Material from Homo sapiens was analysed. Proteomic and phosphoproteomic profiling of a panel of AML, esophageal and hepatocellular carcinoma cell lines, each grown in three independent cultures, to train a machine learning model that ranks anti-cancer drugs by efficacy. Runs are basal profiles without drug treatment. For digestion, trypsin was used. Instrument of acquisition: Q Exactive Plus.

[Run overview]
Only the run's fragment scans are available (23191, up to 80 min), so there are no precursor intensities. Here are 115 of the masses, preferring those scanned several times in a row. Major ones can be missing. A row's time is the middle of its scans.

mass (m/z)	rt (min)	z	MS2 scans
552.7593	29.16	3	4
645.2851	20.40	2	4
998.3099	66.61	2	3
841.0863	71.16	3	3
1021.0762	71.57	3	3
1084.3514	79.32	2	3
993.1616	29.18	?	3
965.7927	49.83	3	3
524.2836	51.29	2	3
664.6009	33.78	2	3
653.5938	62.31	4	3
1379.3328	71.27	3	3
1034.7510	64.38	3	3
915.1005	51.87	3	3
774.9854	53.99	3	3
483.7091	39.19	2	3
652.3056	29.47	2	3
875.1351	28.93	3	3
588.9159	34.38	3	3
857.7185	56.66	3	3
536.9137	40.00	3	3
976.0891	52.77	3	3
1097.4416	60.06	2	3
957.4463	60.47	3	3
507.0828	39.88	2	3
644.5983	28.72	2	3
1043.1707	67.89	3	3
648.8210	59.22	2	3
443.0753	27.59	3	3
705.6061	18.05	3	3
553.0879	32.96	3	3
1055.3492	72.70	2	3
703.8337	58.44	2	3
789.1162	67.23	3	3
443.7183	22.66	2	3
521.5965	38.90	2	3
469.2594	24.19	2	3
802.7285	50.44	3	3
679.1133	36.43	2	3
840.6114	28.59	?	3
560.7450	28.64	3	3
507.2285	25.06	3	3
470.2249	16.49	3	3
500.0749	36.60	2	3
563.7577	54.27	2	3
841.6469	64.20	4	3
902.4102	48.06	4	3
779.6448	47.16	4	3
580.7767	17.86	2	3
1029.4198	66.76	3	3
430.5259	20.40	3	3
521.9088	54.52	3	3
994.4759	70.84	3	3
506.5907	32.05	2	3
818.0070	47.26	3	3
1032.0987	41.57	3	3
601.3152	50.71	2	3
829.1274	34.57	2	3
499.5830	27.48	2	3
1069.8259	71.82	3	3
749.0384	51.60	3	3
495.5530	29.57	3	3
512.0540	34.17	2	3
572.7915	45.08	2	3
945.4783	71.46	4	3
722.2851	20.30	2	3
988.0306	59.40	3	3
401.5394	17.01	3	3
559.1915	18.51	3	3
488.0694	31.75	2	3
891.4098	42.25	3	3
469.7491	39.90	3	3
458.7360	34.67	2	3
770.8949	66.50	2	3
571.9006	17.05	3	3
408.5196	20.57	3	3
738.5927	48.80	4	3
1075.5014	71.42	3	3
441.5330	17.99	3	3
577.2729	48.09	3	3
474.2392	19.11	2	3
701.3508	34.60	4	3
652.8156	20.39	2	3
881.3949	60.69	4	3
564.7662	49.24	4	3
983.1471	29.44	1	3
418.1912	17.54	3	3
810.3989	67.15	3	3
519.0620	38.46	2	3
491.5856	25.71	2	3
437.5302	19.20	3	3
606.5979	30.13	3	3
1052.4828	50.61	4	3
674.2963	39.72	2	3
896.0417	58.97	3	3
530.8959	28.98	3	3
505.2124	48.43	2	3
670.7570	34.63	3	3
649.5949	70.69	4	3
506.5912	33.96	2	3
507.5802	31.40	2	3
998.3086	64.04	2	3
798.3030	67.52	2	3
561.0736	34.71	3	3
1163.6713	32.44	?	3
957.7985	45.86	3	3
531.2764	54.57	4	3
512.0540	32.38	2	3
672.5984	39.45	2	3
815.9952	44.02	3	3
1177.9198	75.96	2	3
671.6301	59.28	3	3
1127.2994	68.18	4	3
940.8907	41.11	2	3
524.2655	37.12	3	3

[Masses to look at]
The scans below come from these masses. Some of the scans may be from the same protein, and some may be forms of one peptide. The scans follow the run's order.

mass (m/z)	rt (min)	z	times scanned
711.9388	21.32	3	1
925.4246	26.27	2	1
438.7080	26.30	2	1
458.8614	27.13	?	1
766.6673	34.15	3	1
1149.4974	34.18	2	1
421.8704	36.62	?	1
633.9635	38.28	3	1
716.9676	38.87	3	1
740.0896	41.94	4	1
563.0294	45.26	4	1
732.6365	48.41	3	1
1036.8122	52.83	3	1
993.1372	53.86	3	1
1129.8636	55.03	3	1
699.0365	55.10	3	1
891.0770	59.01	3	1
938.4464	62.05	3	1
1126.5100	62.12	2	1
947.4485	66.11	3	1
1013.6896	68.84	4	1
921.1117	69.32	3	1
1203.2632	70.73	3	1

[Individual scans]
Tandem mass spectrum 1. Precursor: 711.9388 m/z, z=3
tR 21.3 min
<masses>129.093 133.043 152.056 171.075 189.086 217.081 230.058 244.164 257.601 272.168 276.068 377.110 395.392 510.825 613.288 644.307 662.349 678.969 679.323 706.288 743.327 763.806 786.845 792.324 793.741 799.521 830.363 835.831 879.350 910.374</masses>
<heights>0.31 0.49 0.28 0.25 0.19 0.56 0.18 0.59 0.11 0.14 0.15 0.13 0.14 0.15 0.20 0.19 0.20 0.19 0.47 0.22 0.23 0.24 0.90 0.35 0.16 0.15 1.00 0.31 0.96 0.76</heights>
Fragment annotation: 244.164 -> y2 +PK, 706.288 -> y13^2+, 763.806 -> y14^2+ +D, 792.324 -> y15^2+ +G, 835.831 -> y16^2+ +S, 879.350 -> y17^2+ +S, 217.081 -> b2 +TD, 377.110 -> b3 +C(+57.02), 613.288 -> y6-H3PO4, 743.327 -> y15-H3PO4^2+, 786.845 -> y16-H3PO4^2+, 830.363 -> y17-H3PO4^2+, 910.374 -> y18-H3PO4^2+, 189.086 -> a2, 133.043 -> immonium C(cam)
Candidate sequences:
1. TDC(+57.02)SSGDASRPSSDNADS(+79.97)PK 85%
From: Rho guanine nucleotide exchange factor 12 (ARHGEF12, Q9NZN5)

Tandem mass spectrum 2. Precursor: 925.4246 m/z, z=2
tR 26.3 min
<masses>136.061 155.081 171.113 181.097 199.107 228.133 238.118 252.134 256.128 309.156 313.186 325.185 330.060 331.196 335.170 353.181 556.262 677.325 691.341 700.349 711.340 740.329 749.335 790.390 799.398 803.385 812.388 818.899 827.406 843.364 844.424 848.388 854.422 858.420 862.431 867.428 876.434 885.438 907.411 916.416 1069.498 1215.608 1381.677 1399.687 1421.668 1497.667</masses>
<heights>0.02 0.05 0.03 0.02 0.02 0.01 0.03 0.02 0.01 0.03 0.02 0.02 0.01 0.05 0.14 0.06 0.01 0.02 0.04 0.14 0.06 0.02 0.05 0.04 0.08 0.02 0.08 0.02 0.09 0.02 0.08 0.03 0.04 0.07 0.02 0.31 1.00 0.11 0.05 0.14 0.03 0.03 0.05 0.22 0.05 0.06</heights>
Fragment annotation: 331.196 -> y3 +PSK, 1497.667 -> y15, 749.335 -> y15^2+, 848.388 -> y17^2+ +PT, 155.081 -> b2 +PG, 252.134 -> b3 +P, 353.181 -> b4 +T, 313.186 -> y3-H2O, 844.424 -> y9-H3PO4, 1215.608 -> y13-H3PO4, 1399.687 -> y15-H3PO4, 700.349 -> y15-H3PO4^2+, 740.329 -> y15-H2O^2+, 799.398 -> y17-H3PO4^2+, 335.170 -> b4-H2O, 677.325 -> b8-H2O, 1421.668 -> b16-H3PO4, 711.340 -> b16-H3PO4^2+, 803.385 -> b18-H3PO4^2+, 843.364 -> b18-H2O^2+, 325.185 -> a4, 876.434 -> p-H3PO4^2+, 916.416 -> p-H2O^2+, 171.113 -> int. PT-CO, 181.097 -> int. PT-H2O, 199.107 -> int. PT, 238.118 -> int. GPT-H2O, 256.128 -> int. GPT
Candidate sequences:
1. PGPTPSGTNVGSSGRS(+79.97)PSK 55%
2. PGPTPSGT(+79.97)NVGSSGRSPSK 10%
3. PGPTPS(+79.97)GTNVGSSGRSPSK 5%
4. PGPTPSGTNVGSS(+79.97)GRSPSK 5%
From: Protein transport protein Sec61 subunit beta (SEC61B, P60468)

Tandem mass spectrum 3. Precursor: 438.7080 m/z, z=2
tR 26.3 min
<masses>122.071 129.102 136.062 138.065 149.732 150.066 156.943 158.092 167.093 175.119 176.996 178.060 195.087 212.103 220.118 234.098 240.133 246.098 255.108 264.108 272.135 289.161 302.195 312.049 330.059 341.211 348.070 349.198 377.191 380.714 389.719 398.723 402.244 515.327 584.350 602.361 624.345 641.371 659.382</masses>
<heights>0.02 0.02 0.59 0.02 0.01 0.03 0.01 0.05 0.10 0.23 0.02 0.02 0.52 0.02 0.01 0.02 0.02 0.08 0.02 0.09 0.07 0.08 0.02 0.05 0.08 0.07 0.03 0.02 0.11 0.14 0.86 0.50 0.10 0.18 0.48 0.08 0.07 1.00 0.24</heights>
Fragment annotation: 175.119 -> y1 +R, 289.161 -> y2 +N, 402.244 -> y3 +L, 515.327 -> y4 +I, 195.087 -> b2 +HG, 158.092 -> y1-NH3, 272.135 -> y2-NH3, 584.350 -> y5-H3PO4, 641.371 -> y6-H3PO4, 264.108 -> b3-H3PO4, 377.191 -> b4-H3PO4, 167.093 -> a2, 389.719 -> p-H3PO4^2+
Candidate sequences:
1. HGS(+79.97)ILNR 99%
From: Rho guanine nucleotide exchange factor 12 (ARHGEF12, Q9NZN5)

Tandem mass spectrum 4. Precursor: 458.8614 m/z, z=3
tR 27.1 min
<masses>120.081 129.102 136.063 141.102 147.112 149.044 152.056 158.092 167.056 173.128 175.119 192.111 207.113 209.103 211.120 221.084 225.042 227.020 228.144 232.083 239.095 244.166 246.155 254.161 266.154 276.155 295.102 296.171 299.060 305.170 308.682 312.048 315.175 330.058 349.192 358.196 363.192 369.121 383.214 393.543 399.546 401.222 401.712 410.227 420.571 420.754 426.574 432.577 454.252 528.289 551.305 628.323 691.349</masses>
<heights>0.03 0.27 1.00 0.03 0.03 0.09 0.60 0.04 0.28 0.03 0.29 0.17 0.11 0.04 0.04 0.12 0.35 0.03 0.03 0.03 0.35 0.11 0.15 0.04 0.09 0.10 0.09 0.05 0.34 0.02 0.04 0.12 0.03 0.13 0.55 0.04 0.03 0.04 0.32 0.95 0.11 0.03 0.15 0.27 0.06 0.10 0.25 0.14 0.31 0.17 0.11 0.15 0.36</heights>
Fragment annotation: 175.119 -> y1 +R, 246.155 -> y2 +A, 383.214 -> y3 +H, 192.111 -> y3^2+, 454.252 -> y4 +A, 551.305 -> y5 +P, 276.155 -> y5^2+, 228.144 -> b2 +AR, 158.092 -> y1-NH3, 211.120 -> b2-NH3
Candidate sequences:
1. ARVSY(+79.97)S(+79.97)PAHAR 45%
2. ARVS(+79.97)Y(+79.97)SPAHAR 45%
3. ARVS(+79.97)YS(+79.97)PAHAR 10%
From: Endothelial transcription factor GATA-2 (GATA2, P23769)

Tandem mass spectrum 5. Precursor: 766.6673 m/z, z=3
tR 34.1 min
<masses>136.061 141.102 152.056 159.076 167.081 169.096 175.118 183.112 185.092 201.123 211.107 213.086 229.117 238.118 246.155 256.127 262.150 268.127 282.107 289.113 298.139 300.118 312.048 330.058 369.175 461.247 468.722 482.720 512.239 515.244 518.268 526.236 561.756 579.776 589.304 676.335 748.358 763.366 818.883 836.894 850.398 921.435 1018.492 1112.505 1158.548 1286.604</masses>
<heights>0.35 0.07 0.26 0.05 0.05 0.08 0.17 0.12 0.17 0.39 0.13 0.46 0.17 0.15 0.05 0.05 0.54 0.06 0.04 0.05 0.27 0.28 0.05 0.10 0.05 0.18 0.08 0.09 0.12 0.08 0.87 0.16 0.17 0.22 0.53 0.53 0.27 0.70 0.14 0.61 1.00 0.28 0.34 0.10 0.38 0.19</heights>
Fragment annotation: 175.118 -> y1 +R, 246.155 -> y2 +A, 461.247 -> y5 +GSA, 518.268 -> y6 +G, 589.304 -> y7 +A, 676.335 -> y8 +S, 763.366 -> y9 +S, 850.398 -> y10 +S, 921.435 -> y11 +A, 1018.492 -> y12 +P, 229.117 -> b2 +EV, 1158.548 -> y14-H3PO4, 579.776 -> y14-H3PO4^2+, 1286.604 -> y16-H3PO4, 836.894 -> y20-H3PO4^2+, 211.107 -> b2-H2O, 298.139 -> b3-H2O, 201.123 -> a2, 141.102 -> int. PA-CO, 159.076 -> int. TG, 167.081 -> int. SP-H2O, 169.096 -> int. PA, 185.092 -> int. SP, 213.086 -> int. PD, 238.118 -> int. PAS-H2O, 256.127 -> int. PAS, 282.107 -> int. SPD-H2O, 300.118 -> int. SPD, 515.244 -> int. PSTTGA
Candidate sequences:
1. EVSPDPSTTGAAS(+79.97)PASSSAGGSAAR 99%
From: Endothelial transcription factor GATA-2 (GATA2, P23769)

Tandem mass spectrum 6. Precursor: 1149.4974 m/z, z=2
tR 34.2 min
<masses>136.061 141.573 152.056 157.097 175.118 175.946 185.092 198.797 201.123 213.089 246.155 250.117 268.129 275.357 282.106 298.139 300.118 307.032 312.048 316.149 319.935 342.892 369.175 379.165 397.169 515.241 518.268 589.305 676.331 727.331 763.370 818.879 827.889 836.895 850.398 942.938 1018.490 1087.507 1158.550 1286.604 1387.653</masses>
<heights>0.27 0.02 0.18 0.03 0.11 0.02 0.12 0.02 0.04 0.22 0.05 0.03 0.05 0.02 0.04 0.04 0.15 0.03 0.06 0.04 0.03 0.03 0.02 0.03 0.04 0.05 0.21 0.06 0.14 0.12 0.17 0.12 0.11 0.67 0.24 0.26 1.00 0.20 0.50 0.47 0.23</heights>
Same neutral mass as scan 5, at another charge and at about the same time. Recurring here: scan 5's y1, y2, y6, y7, y8, y9, y10 and y12.
Fragment annotation: 175.118 -> y1 +R, 246.155 -> y2 +A, 518.268 -> y6, 589.305 -> y7 +A, 676.331 -> y8 +S, 763.370 -> y9 +S, 850.398 -> y10 +S, 1018.490 -> y12 +PA, 316.149 -> b3 +EVS, 1087.507 -> y13-H3PO4, 1158.550 -> y14-H3PO4, 1286.604 -> y16-H3PO4, 1387.653 -> y17-H3PO4, 836.895 -> y20-H3PO4^2+, 942.938 -> y22-H3PO4^2+, 298.139 -> b3-H2O, 201.123 -> a2, 157.097 -> int. SP-CO, 185.092 -> int. SP, 213.089 -> int. PD, 282.106 -> int. SPD-H2O, 300.118 -> int. SPD, 397.169 -> int. SPDP, 515.241 -> int. PSTTGA
Candidate sequences:
1. EVSPDPSTTGAAS(+79.97)PASSSAGGSAAR 99%
From: Endothelial transcription factor GATA-2 (GATA2, P23769)

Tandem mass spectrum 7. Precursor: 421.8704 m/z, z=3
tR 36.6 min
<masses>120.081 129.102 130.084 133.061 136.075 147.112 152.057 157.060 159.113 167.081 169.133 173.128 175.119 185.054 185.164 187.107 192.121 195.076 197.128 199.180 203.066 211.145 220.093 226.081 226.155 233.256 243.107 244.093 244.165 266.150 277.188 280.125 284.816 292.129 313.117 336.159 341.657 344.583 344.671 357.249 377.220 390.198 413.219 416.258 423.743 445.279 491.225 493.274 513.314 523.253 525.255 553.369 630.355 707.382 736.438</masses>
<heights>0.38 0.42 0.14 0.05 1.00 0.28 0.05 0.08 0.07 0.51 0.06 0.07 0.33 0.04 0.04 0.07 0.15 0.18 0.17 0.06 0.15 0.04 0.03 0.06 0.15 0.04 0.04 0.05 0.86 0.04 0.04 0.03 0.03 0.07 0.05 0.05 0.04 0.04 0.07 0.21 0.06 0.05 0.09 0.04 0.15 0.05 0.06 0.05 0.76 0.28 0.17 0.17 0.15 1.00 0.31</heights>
Fragment annotation: 147.112 -> y1 +K, 244.165 -> y2 +P, 357.249 -> y3 +L, 553.369 -> y5 +PV, 277.188 -> y5^2+, 187.107 -> b2 +VS, 129.102 -> y1-H2O, 130.084 -> y1-NH3, 226.155 -> y2-H2O, 736.438 -> y7-H3PO4, 159.113 -> a2
Candidate sequences:
1. VSDQNS(+79.97)PVLPK 98%
From: Ubiquitin carboxyl-terminal hydrolase 24 (USP24, Q9UPU5)

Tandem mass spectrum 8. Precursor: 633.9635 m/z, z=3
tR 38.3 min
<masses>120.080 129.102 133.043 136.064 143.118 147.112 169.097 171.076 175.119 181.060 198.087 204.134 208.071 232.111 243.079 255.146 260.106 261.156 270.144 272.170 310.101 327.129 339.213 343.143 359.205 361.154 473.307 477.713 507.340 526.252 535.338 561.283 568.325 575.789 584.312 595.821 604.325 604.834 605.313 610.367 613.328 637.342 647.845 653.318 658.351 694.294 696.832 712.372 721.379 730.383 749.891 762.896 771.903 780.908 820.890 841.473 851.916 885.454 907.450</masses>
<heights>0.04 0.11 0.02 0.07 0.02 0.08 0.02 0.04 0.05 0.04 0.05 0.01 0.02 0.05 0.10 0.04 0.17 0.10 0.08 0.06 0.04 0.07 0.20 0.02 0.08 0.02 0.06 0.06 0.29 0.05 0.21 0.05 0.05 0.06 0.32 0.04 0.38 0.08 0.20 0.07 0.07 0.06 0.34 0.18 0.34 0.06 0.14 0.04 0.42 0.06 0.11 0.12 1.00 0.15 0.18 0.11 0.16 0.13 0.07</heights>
Fragment annotation: 175.119 -> y1 +R, 272.170 -> y2 +P, 359.205 -> y3 +S, 658.351 -> y6 +PTT, 653.318 -> y11^2+, 696.832 -> y12^2+ +S, 820.890 -> y14^2+ +TF, 260.106 -> b2 +VC(+57.02), 361.154 -> b3 +T, 255.146 -> y2-NH3, 604.325 -> y11-H3PO4^2+, 647.845 -> y12-H3PO4^2+, 721.379 -> y13-H3PO4^2+, 771.903 -> y14-H3PO4^2+, 851.916 -> y15-H3PO4^2+, 343.143 -> b3-H2O, 232.111 -> a2, 120.080 -> immonium F, 133.043 -> immonium C(cam)
Candidate sequences:
1. VC(+57.02)TFSPQRVS(+79.97)PTTSPR 99%
From: GAS2-like protein 1 (GAS2L1, Q99501)

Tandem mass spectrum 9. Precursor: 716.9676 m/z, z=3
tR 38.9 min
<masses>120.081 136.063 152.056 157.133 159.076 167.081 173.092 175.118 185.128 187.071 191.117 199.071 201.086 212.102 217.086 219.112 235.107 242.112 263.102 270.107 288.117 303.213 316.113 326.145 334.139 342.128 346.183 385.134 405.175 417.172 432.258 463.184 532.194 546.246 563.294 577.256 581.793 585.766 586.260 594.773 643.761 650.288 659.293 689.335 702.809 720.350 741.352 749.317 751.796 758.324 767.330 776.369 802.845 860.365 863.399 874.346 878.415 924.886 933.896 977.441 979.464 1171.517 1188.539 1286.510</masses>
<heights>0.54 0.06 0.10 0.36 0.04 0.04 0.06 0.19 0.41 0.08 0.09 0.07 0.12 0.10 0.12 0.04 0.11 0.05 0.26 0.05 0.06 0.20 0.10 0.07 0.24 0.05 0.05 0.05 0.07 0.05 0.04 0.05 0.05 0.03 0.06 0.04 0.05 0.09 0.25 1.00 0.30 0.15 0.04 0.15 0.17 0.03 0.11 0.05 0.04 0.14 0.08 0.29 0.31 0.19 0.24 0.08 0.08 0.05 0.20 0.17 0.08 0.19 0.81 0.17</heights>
Fragment annotation: 175.118 -> y1 +R, 303.213 -> y2 +K, 432.258 -> y3 +E, 563.294 -> y4 +M, 874.346 -> y7 +SGS(+79.97), 1286.510 -> y11, 643.761 -> y11^2+, 751.796 -> y13^2+ +SE, 185.128 -> b2 +IA, 689.335 -> y6-H3PO4, 776.369 -> y7-H3PO4, 863.399 -> y8-H3PO4, 977.441 -> y9-H3PO4, 546.246 -> y10-H3PO4^2+, 594.773 -> y11-H3PO4^2+, 659.293 -> y12-H3PO4^2+, 702.809 -> y13-H3PO4^2+, 767.330 -> y14-H3PO4^2+, 802.845 -> y15-H3PO4^2+, 860.365 -> y16-H3PO4^2+, 933.896 -> y17-H3PO4^2+, 157.133 -> a2, 159.076 -> int. DA-CO, 173.092 -> int. AE-CO, 187.071 -> int. DA, 191.117 -> int. AF-CO, 201.086 -> int. AE, 212.102 -> int. PN, 219.112 -> int. AF, 235.107 -> int. FD-CO, 263.102 -> int. FD, 270.107 -> int. AES-H2O, 288.117 -> int. AES, 316.113 -> int. DAE, 326.145 -> int. PNN, 334.139 -> int. AFD, 405.175 -> int. AFDA, 463.184 -> int. FDAE, 120.081 -> immonium F
Candidate sequences:
1. IAFDAESEPNNSSGS(+79.97)MEKR 95%
2. IAFDAESEPNNSS(+79.97)GSMEKR 5%
From: Engulfment and cell motility protein 1 (ELMO1, Q92556)

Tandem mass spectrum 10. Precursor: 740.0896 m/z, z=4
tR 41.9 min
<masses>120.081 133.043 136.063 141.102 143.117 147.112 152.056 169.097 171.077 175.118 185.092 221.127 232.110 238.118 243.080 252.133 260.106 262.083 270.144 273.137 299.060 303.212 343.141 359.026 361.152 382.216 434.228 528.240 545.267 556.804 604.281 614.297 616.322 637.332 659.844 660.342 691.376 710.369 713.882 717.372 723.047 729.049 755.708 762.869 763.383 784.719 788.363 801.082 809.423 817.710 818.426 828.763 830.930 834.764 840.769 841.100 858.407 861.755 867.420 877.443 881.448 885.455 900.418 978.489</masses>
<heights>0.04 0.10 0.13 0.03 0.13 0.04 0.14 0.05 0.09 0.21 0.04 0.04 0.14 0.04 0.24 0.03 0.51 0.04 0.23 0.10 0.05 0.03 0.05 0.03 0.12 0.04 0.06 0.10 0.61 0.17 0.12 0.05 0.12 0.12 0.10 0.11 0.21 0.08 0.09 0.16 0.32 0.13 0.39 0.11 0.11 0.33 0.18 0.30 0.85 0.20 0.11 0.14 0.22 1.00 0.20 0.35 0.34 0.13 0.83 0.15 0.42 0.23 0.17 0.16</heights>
Fragment annotation: 175.118 -> y1 +R, 545.267 -> y5, 273.137 -> y5^2+, 858.407 -> y16^2+, 260.106 -> b2 +VC(+57.02), 361.152 -> b3 +T, 528.240 -> y5-NH3, 881.448 -> y9-H3PO4, 978.489 -> y10-H3PO4, 659.844 -> y13-H3PO4^2+, 710.369 -> y14-H3PO4^2+, 809.423 -> y16-H3PO4^2+, 343.141 -> b3-H2O, 232.110 -> a2, 382.216 -> int. PQR, 120.081 -> immonium F, 133.043 -> immonium C(cam), 660.342 -> y13-H3PO4^2+ M+1
Candidate sequences:
1. VC(+57.02)TFS(+79.97)PQRVSPTTSPRPAS(+79.97)PVPGSER 50%
2. VC(+57.02)TFSPQRVS(+79.97)PTTSPRPAS(+79.97)PVPGSER 35%
From: GAS2-like protein 1 (GAS2L1, Q99501)

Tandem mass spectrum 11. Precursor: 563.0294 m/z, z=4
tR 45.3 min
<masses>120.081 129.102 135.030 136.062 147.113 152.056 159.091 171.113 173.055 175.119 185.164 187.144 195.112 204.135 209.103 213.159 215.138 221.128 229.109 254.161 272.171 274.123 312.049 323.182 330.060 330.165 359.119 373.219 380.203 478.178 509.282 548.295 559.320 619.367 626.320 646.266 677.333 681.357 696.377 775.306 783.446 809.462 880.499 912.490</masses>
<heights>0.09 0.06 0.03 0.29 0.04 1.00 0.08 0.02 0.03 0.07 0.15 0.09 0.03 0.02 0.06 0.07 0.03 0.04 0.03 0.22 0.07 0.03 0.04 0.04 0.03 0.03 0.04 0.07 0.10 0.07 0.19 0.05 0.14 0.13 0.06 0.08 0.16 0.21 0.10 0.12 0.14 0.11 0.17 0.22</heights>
Fragment annotation: 175.119 -> y1 +R, 272.171 -> y2 +P, 373.219 -> y3 +T, 559.320 -> y5 +SV, 696.377 -> y6 +H, 809.462 -> y7 +L, 880.499 -> y8 +A, 509.282 -> y9^2+ +H, 681.357 -> y12^2+ +GTW, 254.161 -> b2 +RP, 478.178 -> b4 +S(+79.97)G, 646.266 -> b6 +PA, 775.306 -> b7 +E, 323.182 -> b3-H3PO4, 380.203 -> b4-H3PO4, 548.295 -> b6-H3PO4, 677.333 -> b7-H3PO4, 171.113 -> int. LG, 209.103 -> int. HA, 159.091 -> immonium W
Candidate sequences:
1. RPS(+79.97)GPAELGTWHALHSVTPR 99%
From: GAS2-like protein 1 (GAS2L1, Q99501)

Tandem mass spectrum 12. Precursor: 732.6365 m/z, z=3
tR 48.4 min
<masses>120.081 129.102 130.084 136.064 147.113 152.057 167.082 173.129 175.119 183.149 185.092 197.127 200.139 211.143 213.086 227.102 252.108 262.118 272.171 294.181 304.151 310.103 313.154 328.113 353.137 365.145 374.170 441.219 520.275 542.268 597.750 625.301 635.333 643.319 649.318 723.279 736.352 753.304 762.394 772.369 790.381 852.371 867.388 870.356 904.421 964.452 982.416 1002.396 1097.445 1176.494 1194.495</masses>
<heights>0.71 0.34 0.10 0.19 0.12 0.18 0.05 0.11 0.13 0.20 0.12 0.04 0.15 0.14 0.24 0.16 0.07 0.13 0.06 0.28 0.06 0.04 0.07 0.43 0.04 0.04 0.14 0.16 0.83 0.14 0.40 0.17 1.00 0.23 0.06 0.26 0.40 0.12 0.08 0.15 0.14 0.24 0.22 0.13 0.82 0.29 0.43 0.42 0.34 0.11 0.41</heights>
Fragment annotation: 147.113 -> y1 +K, 294.181 -> y2 +F, 520.275 -> y4 +PE, 649.318 -> y5 +E, 736.352 -> y6 +S, 867.388 -> y7 +M, 982.416 -> y8 +D, 1097.445 -> y9 +D, 1194.495 -> y10 +P, 597.750 -> y10^2+, 1002.396 -> b8, 129.102 -> y1-H2O, 130.084 -> y1-NH3, 1176.494 -> y10-H2O, 441.219 -> b4-H3PO4, 542.268 -> b5-H3PO4, 643.319 -> b6-H3PO4, 723.279 -> b6-H2O, 790.381 -> b7-H3PO4, 870.356 -> b7-H2O, 904.421 -> b8-H3PO4, 185.092 -> int. PD-CO, 213.086 -> int. PD, 227.102 -> int. EP, 262.118 -> int. FN, 328.113 -> int. PDD, 374.170 -> int. PEF, 120.081 -> immonium F
Candidate sequences:
1. RSQS(+79.97)TTFNPDDMSEPEFK 50%
2. RS(+79.97)QSTTFNPDDMSEPEFK 40%
3. RSQST(+79.97)TFNPDDMSEPEFK 5%
From: Liprin-beta-1 (PPFIBP1, Q86W92)

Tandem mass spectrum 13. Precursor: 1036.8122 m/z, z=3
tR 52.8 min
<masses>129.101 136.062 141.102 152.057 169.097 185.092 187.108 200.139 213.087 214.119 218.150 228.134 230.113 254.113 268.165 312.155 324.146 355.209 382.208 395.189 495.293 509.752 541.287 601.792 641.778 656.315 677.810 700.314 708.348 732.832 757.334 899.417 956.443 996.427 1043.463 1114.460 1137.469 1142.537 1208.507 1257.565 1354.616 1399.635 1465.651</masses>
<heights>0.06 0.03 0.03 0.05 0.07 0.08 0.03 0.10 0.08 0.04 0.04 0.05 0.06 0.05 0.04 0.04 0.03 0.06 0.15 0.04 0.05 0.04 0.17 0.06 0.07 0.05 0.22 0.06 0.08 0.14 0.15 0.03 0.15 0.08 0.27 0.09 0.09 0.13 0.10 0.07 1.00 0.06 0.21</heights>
Fragment annotation: 218.150 -> y2 +AK, 355.209 -> y3 +H, 541.287 -> y4 +W, 656.315 -> y5 +D, 899.417 -> y7 +GW, 956.443 -> y8 +G, 1043.463 -> y9 +S, 1142.537 -> y10 +V, 1257.565 -> y11 +D, 1354.616 -> y12 +P, 677.810 -> y12^2+, 185.092 -> b2 +SP, 1399.635 -> b14, 700.314 -> b14^2+, 757.334 -> b15^2+ +N, 129.101 -> y1-H2O, 200.139 -> y2-H2O, 1465.651 -> y13-NH3, 732.832 -> y13-H2O^2+, 254.113 -> b3-H3PO4, 1114.460 -> b11-H2O, 601.792 -> b13-H3PO4^2+, 641.778 -> b13-H2O^2+, 708.348 -> b15-H3PO4^2+, 141.102 -> int. PA-CO, 169.097 -> int. PA, 187.108 -> int. VS, 213.087 -> int. PD, 214.119 -> int. VN, 228.134 -> int. NI, 268.165 -> int. PAV, 312.155 -> int. PDV, 324.146 -> int. WH, 382.208 -> int. PAVN, 495.293 -> int. PAVNI
Candidate sequences:
1. SPS(+79.97)PTVHASSTPAVNIQPDVSGGWDWHAK 65%
2. SPSPTVHAS(+79.97)STPAVNIQPDVSGGWDWHAK 10%
3. SPSPTVHASST(+79.97)PAVNIQPDVSGGWDWHAK 10%
4. SPSPTVHASS(+79.97)TPAVNIQPDVSGGWDWHAK 5%
From: Isoform 2 of Auxilin (DNAJC6, O75061-2) (or a close relative)

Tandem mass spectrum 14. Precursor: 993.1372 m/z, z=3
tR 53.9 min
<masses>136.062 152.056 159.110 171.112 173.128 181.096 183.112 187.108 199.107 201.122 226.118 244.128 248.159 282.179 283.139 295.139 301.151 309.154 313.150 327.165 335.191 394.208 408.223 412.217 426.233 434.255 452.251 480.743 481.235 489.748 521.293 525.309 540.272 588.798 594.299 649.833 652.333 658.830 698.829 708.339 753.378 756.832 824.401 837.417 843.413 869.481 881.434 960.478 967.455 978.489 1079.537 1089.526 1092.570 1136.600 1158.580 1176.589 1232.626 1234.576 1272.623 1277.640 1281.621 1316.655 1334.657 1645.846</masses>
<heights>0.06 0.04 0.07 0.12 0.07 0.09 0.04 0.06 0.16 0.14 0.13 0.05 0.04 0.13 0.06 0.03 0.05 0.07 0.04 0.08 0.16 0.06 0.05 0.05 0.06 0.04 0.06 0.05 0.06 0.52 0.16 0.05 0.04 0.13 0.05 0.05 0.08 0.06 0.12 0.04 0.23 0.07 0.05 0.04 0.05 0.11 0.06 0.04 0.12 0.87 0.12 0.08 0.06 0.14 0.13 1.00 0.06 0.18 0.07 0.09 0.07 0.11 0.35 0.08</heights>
Fragment annotation: 248.159 -> y2 +TK, 335.191 -> y3 +S, 434.255 -> y4 +V, 521.293 -> y5 +S, 652.333 -> y6 +M, 753.378 -> y7 +T, 881.434 -> y8 +Q, 978.489 -> y9 +P, 489.748 -> y9^2+, 1079.537 -> y10 +T, 540.272 -> y10^2+, 1176.589 -> y11 +P, 588.798 -> y11^2+, 1277.640 -> y12 +T, 1334.657 -> y13 +G, 1645.846 -> y16 +PTL, 201.122 -> b2 +LS, 967.455 -> b9, 480.743 -> y9-H2O^2+, 481.235 -> y9-NH3^2+, 1158.580 -> y11-H2O, 1316.655 -> y13-H2O, 658.830 -> y13-H2O^2+, 183.112 -> b2-H2O, 282.179 -> b3-H2O, 426.233 -> b5-H3PO4, 869.481 -> b9-H3PO4, 1234.576 -> b12-H3PO4, 756.832 -> b14-H2O^2+, 173.128 -> a2, 960.478 -> p-H3PO4^3+, 171.112 -> int. LG, 181.096 -> int. PT-H2O, 187.108 -> int. SV, 199.107 -> int. PT, 226.118 -> int. PQ, 244.128 -> int. SVG, 309.154 -> int. TPQ-H2O, 327.165 -> int. TPQ
Candidate sequences:
1. LSVGS(+79.97)VTSRPST(+79.97)PTLGTPTPQTMSVSTK 30%
2. LSVGS(+79.97)VTSRPS(+79.97)TPTLGTPTPQTMSVSTK 15%
3. LSVGSVTS(+79.97)RPST(+79.97)PTLGTPTPQTMSVSTK 15%
4. LSVGSVT(+79.97)SRPST(+79.97)PTLGTPTPQTMSVSTK 10%
From: Transcription initiation factor TFIID subunit 9 (TAF9, Q16594), if the peptide is right

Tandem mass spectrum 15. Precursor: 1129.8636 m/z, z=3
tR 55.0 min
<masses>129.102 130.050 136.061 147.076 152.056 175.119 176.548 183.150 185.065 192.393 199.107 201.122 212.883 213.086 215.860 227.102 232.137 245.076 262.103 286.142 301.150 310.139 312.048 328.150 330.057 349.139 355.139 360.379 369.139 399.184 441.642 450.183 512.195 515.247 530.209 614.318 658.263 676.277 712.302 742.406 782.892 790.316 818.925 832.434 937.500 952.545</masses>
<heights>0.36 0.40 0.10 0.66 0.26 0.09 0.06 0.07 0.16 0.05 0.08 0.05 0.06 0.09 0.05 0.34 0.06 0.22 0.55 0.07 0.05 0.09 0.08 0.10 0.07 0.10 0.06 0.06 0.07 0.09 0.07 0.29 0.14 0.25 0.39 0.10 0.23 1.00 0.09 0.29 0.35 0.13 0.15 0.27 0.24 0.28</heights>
Fragment annotation: 147.076 -> y1 +Q, 262.103 -> y2 +D, 349.139 -> y3 +S, 450.183 -> y4 +T, 676.277 -> y6 +PE, 790.316 -> y7 +N, 515.247 -> b5, 614.318 -> b6 +V, 742.406 -> b7 +K, 952.545 -> b9 +PL, 782.892 -> b15^2+, 832.434 -> b16^2+ +V, 937.500 -> b18^2+ +PL, 130.050 -> y1-NH3, 245.076 -> y2-NH3, 658.263 -> y6-H2O, 199.107 -> b2-NH3, 201.122 -> int. LS, 213.086 -> int. PD, 227.102 -> int. PE, 310.139 -> int. PET-H2O, 328.150 -> int. PET, 399.184 -> int. PSDV, 530.209 -> int. PETSD
Candidate sequences:
1. KSPSDVKPLPSPDTDVPLSS(+79.97)VEIENPETSDQ 45%
2. KSPSDVKPLPSPDTDVPLS(+79.97)SVEIENPETSDQ 45%
From: Glycophorin-A (GYPA, P02724)

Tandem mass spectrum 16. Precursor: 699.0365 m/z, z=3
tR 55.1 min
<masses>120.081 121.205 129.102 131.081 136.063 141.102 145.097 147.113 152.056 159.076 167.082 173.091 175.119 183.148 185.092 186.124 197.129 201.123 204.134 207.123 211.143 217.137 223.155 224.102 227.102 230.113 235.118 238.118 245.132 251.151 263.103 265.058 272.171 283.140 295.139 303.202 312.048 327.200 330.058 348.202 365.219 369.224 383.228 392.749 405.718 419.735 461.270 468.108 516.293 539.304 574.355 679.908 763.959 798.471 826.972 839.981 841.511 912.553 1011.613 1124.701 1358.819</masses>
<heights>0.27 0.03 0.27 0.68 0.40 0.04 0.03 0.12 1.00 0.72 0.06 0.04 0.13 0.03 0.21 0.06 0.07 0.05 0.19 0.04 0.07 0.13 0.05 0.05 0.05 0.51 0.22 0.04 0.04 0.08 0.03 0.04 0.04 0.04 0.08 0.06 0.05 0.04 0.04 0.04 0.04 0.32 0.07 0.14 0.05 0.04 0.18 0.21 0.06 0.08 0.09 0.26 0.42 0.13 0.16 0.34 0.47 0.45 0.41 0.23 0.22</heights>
Fragment annotation: 147.113 -> y1 +K, 204.134 -> y2 +G, 303.202 -> y3 +V, 461.270 -> y5 +GT, 574.355 -> y6 +L, 392.749 -> y8^2+ +PL, 841.511 -> y9 +G, 912.553 -> y10 +A, 1011.613 -> y11 +V, 1124.701 -> y12 +L, 1358.819 -> y14 +PH, 679.908 -> y14^2+, 763.959 -> y16^2+ +PA, 159.076 -> b2 +SA, 230.113 -> b3 +A, 129.102 -> y1-H2O, 186.124 -> y2-H2O, 798.471 -> y17-H3PO4^2+, 283.140 -> b4-H2O, 131.081 -> a2, 145.097 -> int. AT-CO, 173.091 -> int. AT, 183.148 -> int. PL-CO, 201.123 -> int. TV, 207.123 -> int. PH-CO, 211.143 -> int. PL, 223.155 -> int. HL-CO, 235.118 -> int. PH, 251.151 -> int. HL, 265.058 -> int. S(+79.97)P, 348.202 -> int. PHL, 516.293 -> int. PAPHL
Candidate sequences:
1. SAAATS(+79.97)PAPHLVAGPLLGTVGK 98%
From: Protein capicua homolog (CIC, Q96RK0)

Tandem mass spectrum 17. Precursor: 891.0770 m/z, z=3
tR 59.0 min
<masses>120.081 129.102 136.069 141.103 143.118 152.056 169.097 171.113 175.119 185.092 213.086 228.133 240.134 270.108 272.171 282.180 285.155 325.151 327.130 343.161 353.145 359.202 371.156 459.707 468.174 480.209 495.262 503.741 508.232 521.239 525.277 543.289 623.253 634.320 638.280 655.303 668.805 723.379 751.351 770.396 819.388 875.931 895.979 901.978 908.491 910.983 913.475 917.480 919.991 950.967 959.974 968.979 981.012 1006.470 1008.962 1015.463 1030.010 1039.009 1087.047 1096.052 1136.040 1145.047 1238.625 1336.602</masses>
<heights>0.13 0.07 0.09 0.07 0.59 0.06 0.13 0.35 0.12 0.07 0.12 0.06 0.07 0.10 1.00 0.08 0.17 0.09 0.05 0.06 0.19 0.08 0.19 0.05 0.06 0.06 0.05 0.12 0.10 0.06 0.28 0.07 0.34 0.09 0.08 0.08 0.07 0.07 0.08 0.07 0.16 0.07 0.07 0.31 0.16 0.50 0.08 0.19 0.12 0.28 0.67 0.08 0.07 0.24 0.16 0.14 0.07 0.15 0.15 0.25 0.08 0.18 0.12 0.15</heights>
Fragment annotation: 175.119 -> y1 +R, 272.171 -> y2 +P, 359.202 -> y3 +S, 623.253 -> y5 +PS(+79.97), 751.351 -> y6 +K, 1006.470 -> y9 +PAS, 503.741 -> y9^2+, 1008.962 -> y19^2+, 171.113 -> b2 +GL, 285.155 -> b3 +N, 655.303 -> b7, 525.277 -> y5-H3PO4, 908.491 -> y9-H3PO4, 1336.602 -> y13-H3PO4, 668.805 -> y13-H3PO4^2+, 819.388 -> y16-H3PO4^2+, 875.931 -> y17-H3PO4^2+, 959.974 -> y19-H3PO4^2+, 1039.009 -> y21-H3PO4^2+, 1145.047 -> y23-H3PO4^2+, 480.209 -> b5-NH3, 638.280 -> b7-NH3, 143.118 -> a2, 141.103 -> int. PA-CO, 169.097 -> int. PA, 185.092 -> int. SP, 213.086 -> int. PD, 228.133 -> int. LN, 270.108 -> int. PDG, 282.180 -> int. PAL, 327.130 -> int. NPD, 371.156 -> int. PDGT, 120.081 -> immonium F
Candidate sequences:
1. GLNPDGTPALSTLGGFS(+79.97)PASKPS(+79.97)SPR 55%
2. GLNPDGTPALSTLGGFS(+79.97)PASKPSS(+79.97)PR 40%
From: Cyclin-L1 (CCNL1, Q9UK58)

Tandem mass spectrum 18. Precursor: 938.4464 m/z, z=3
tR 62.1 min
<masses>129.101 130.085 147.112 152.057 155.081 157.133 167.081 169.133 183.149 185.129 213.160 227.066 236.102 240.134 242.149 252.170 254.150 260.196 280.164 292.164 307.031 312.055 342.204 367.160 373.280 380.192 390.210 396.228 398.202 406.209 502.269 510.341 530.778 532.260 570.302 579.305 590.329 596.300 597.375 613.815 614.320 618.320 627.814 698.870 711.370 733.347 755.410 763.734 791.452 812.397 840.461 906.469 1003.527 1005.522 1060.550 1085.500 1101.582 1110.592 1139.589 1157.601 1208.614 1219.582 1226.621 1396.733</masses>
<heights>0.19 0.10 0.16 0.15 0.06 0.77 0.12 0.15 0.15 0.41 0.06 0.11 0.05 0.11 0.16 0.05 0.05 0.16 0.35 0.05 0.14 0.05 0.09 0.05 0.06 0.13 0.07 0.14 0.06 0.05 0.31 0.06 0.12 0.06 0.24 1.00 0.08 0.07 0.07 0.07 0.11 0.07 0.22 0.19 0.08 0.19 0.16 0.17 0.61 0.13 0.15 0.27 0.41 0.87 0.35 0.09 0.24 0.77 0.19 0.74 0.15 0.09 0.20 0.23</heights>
Fragment annotation: 147.112 -> y1 +K, 260.196 -> y2 +L, 373.280 -> y3 +L, 510.341 -> y4 +H, 597.375 -> y5 +S, 791.452 -> y7 +GH, 396.228 -> y7^2+, 906.469 -> y8 +N(+0.98), 1003.527 -> y9 +P, 502.269 -> y9^2+, 1060.550 -> y10 +G, 530.778 -> y10^2+, 1157.601 -> y11 +P, 579.305 -> y11^2+, 185.129 -> b2 +AI, 242.149 -> b3 +G, 129.101 -> y1-H2O, 130.085 -> y1-NH3, 1139.589 -> y11-H2O, 570.302 -> y11-H2O^2+, 1226.621 -> y12-H2O, 613.815 -> y12-H2O^2+, 1396.733 -> y14-H2O, 698.870 -> y14-H2O^2+, 755.410 -> y15-H2O^2+, 840.461 -> y17-H2O^2+, 1005.522 -> y21-H2O^2+, 1110.592 -> y23-H2O^2+, 157.133 -> a2, 155.081 -> int. PG, 367.160 -> int. PGPN(+0.98)
Candidate sequences:
1. AIGS(+79.97)S(+79.97)PLGSGEGLLGLSPGPN(+0.98)GHSHLLK 75%
From: Isoform 2 of Ribonucleoprotein PTB-binding 1 (RAVER1, Q8IY67-2) (or a close relative), if the peptide is right

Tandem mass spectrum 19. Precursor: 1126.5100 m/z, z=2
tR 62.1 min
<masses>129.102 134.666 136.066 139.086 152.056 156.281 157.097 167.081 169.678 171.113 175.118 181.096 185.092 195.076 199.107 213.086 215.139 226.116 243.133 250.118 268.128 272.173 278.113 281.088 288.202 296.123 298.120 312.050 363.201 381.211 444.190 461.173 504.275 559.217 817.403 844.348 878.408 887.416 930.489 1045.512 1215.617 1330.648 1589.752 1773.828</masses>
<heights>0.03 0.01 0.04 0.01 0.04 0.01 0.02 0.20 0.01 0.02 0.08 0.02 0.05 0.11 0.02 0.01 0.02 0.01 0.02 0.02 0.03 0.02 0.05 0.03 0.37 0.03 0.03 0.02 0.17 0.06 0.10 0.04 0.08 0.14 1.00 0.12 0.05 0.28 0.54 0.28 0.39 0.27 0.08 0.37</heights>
Fragment annotation: 175.118 -> y1 +R, 288.202 -> y2 +L, 504.275 -> y4 +TD, 817.403 -> y7 +PSE, 930.489 -> y8 +L, 1045.512 -> y9 +D, 1215.617 -> y11 +GL, 1330.648 -> y12 +D, 1589.752 -> y14 +MQ, 1773.828 -> y16 +PS, 887.416 -> y16^2+, 281.088 -> b2 +LS(+79.97), 878.408 -> y16-H2O^2+, 381.211 -> b4-H3PO4, 461.173 -> b4-H2O, 157.097 -> int. PS-CO, 167.081 -> int. PS-H2O, 171.113 -> int. GL, 181.096 -> int. PT-H2O, 185.092 -> int. PS, 199.107 -> int. PT, 444.190 -> int. PSMQ, 559.217 -> int. PSMQD
Candidate sequences:
1. LS(+79.97)PTPSMQDGLDLPSETDLR 98%
From: Cyclin-L1 (CCNL1, Q9UK58)

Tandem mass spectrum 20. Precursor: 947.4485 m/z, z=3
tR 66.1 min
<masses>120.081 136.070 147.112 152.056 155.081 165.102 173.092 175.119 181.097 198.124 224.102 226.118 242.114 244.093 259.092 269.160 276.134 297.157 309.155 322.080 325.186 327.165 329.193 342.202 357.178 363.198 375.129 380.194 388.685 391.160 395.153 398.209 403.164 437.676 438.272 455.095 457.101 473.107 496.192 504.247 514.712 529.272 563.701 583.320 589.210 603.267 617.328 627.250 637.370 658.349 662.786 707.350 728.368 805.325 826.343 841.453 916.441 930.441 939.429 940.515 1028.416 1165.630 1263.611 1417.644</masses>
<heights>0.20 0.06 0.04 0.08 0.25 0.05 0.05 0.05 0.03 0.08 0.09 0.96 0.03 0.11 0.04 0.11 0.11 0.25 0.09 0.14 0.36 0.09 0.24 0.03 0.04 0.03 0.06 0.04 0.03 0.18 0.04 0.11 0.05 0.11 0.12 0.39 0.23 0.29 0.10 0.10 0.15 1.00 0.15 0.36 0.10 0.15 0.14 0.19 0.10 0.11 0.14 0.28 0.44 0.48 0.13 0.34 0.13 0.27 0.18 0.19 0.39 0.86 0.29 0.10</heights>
Fragment annotation: 175.119 -> y1 +R, 363.198 -> y3 +TS, 627.250 -> y5 +PS(+79.97), 826.343 -> y7 +AQ, 939.429 -> y8 +L, 1263.611 -> y11 +PQV, 276.134 -> b2 +FQ, 391.160 -> b3 +D, 504.247 -> b4 +L, 617.328 -> b5 +L, 529.272 -> y5-H3PO4, 728.368 -> y7-H3PO4, 841.453 -> y8-H3PO4, 940.515 -> y9-H3PO4, 1165.630 -> y11-H3PO4, 583.320 -> y11-H3PO4^2+, 297.157 -> int. AQP, 325.186 -> int. PQV, 342.202 -> int. DLL, 357.178 -> int. QDL, 438.272 -> int. LPQV, 637.370 -> int. PQVLAQ, 120.081 -> immonium F
Candidate sequences:
1. FQDLLSEENESTALPQVLAQPS(+79.97)TSR 80%
2. FQDLLSEENESTALPQVLAQPSTS(+79.97)R 5%
From: Serine/threonine-protein kinase Chk2 (CHEK2, O96017)

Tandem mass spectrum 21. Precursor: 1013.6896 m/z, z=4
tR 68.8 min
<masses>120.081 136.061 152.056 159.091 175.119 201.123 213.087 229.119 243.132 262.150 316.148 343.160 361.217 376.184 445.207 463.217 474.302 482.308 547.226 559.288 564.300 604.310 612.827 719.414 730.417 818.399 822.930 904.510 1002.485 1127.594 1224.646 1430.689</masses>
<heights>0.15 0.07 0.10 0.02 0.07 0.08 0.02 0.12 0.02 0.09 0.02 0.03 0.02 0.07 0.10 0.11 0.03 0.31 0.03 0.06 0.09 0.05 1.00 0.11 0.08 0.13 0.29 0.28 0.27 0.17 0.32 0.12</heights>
Fragment annotation: 175.119 -> y1 +R, 262.150 -> y2 +S, 361.217 -> y3 +V, 474.302 -> y4 +L, 730.417 -> y6 +QQ, 1127.594 -> y9 +PNW, 564.300 -> y9^2+, 1224.646 -> y10 +P, 612.827 -> y10^2+, 604.310 -> y10-NH3^2+, 559.288 -> b5-H3PO4, 201.123 -> int. DL-CO, 213.087 -> int. DP, 229.119 -> int. DL, 243.132 -> int. LE, 343.160 -> int. NDL, 120.081 -> immonium F, 159.091 -> immonium W
Candidate sequences:
1. KFDS(+79.97)VAFGESQSEDEQFENDLETDPPNWQQLVSR 25%
2. KFDSVAFGESQS(+79.97)EDEQFENDLETDPPNWQQLVSR 15%
3. KFDSVAFGES(+79.97)QSEDEQFENDLETDPPNWQQLVSR 15%
From: Rho guanine nucleotide exchange factor 12 (ARHGEF12, Q9NZN5), if the peptide is right

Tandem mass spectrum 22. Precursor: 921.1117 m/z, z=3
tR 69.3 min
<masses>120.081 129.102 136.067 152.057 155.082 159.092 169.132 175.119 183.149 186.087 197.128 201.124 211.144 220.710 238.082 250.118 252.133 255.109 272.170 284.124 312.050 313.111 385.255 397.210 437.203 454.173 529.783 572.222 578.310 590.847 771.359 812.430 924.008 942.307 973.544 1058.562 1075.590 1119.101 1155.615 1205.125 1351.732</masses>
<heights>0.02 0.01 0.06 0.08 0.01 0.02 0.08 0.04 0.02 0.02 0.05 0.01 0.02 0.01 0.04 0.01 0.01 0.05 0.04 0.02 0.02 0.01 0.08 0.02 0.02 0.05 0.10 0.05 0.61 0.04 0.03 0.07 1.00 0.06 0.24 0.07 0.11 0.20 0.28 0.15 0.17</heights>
Fragment annotation: 175.119 -> y1 +R, 812.430 -> y8, 590.847 -> y11^2+ +IVR, 924.008 -> y17^2+, 973.544 -> y18^2+ +V, 1075.590 -> y20^2+ +GF, 1119.101 -> y21^2+ +S, 1205.125 -> y23^2+ +GD, 186.087 -> b2 +NA, 255.109 -> b3-H3PO4, 169.132 -> int. VP-CO, 197.128 -> int. VP, 120.081 -> immonium F
Candidate sequences:
1. NAS(+79.97)GDSGFVPNNILDIVRPPESGLGR 90%
From: Epidermal growth factor receptor kinase substrate 8 (EPS8, Q12929)

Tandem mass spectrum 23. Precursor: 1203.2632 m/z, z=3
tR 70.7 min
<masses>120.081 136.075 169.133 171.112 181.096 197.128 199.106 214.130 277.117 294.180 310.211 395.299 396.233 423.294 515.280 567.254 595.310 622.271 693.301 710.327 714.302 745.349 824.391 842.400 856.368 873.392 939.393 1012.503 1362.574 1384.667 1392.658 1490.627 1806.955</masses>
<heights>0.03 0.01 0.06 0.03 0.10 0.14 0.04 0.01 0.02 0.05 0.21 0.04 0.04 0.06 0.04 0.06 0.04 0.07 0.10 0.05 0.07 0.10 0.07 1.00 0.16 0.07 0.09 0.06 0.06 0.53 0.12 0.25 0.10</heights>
Fragment annotation: 745.349 -> y6, 842.400 -> y7 +P, 1012.503 -> y9 +GL, 1384.667 -> y13, 1806.955 -> y17, 214.130 -> b2 +RG, 622.271 -> b5 +S(+79.97)LQ, 693.301 -> b6 +A, 856.368 -> b7 +Y, 1362.574 -> b11, 1490.627 -> b12 +Q, 824.391 -> y7-H2O, 396.233 -> b4-H3PO4, 939.393 -> b8-H2O, 1392.658 -> b12-H3PO4, 169.133 -> int. PV-CO, 171.112 -> int. GL, 181.096 -> int. PT-H2O, 197.128 -> int. PV, 199.106 -> int. PT, 277.117 -> int. FE, 310.211 -> int. LPV, 423.294 -> int. LPVL, 567.254 -> int. PPGWE, 120.081 -> immonium F, 136.075 -> immonium Y
Candidate sequences:
1. RGS(+79.97)LQAYTFEEQPTLPVLLPTSSGLPPGWEEK 90%
From: Isoform 4 of E3 ubiquitin-protein ligase NEDD4 (NEDD4, P46934-4) (or a close relative)

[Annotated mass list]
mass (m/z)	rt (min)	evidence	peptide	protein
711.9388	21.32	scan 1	TDC(+57.02)SSGDASRPSSDNADS(+79.97)PK	ARHGEF12
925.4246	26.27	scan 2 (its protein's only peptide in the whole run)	PGPTPSGTNVGSSGRS(+79.97)PSK (site uncertain)	SEC61B (rests on one peptide)
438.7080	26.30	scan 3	HGS(+79.97)ILNR	ARHGEF12
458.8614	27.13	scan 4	ARVSY(+79.97)S(+79.97)PAHAR (site uncertain)	GATA2
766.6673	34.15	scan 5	EVSPDPSTTGAAS(+79.97)PASSSAGGSAAR	GATA2
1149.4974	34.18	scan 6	EVSPDPSTTGAAS(+79.97)PASSSAGGSAAR	GATA2
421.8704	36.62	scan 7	VSDQNS(+79.97)PVLPK	USP24
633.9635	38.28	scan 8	VC(+57.02)TFSPQRVS(+79.97)PTTSPR	GAS2L1
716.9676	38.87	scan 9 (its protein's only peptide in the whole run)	IAFDAESEPNNSSGS(+79.97)MEKR (site uncertain)	ELMO1 (rests on one peptide)
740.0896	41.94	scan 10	VC(+57.02)TFS(+79.97)PQRVSPTTSPRPAS(+79.97)PVPGSER (site uncertain)	GAS2L1
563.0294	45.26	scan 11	RPS(+79.97)GPAELGTWHALHSVTPR	GAS2L1
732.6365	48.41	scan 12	RSQS(+79.97)TTFNPDDMSEPEFK (site uncertain)	PPFIBP1
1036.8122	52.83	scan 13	SPS(+79.97)PTVHASSTPAVNIQPDVSGGWDWHAK (site uncertain)	DNAJC6 (or a close relative)
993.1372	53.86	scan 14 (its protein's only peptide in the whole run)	LSVGS(+79.97)VTSRPST(+79.97)PTLGTPTPQTMSVSTK (only a guess)	TAF9, if the peptide is right (rests on one peptide)
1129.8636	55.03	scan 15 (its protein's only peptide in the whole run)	KSPSDVKPLPSPDTDVPLSS(+79.97)VEIENPETSDQ (site uncertain)	GYPA (rests on one peptide)
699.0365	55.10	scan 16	SAAATS(+79.97)PAPHLVAGPLLGTVGK	CIC
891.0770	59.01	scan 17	GLNPDGTPALSTLGGFS(+79.97)PASKPS(+79.97)SPR (site uncertain)	CCNL1
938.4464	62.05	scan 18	AIGS(+79.97)S(+79.97)PLGSGEGLLGLSPGPN(+0.98)GHSHLLK (uncertain)	RAVER1 (or a close relative), if the peptide is right
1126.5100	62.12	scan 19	LS(+79.97)PTPSMQDGLDLPSETDLR	CCNL1
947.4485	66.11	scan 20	FQDLLSEENESTALPQVLAQPS(+79.97)TSR (site uncertain)	CHEK2
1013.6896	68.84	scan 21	KFDS(+79.97)VAFGESQSEDEQFENDLETDPPNWQQLVSR (only a guess)	ARHGEF12, if the peptide is right
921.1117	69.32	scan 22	NAS(+79.97)GDSGFVPNNILDIVRPPESGLGR	EPS8
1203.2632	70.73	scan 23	RGS(+79.97)LQAYTFEEQPTLPVLLPTSSGLPPGWEEK	NEDD4 (or a close relative)

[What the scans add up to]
- Scans 1 and 3: 2 peptides of Rho guanine nucleotide exchange factor 12 (ARHGEF12, Q9NZN5). These scans cover residues 20-26 and 292-311 of its 1544 residues. Scan 21 may belong here too.
- Scans 4, 5 and 6: 2 peptides of Endothelial transcription factor GATA-2 (GATA2, P23769). These scans cover residues 68-78 and 180-204 of its 480 residues.
- Scans 8, 10 and 11: 3 peptides of GAS2-like protein 1 (GAS2L1, Q99501). These scans cover residues 288-313 and 655-674 of its 681 residues.
- Scans 17 and 19: 2 peptides of Cyclin-L1 (CCNL1, Q9UK58). These scans cover residues 64-83 and 319-344 of its 526 residues.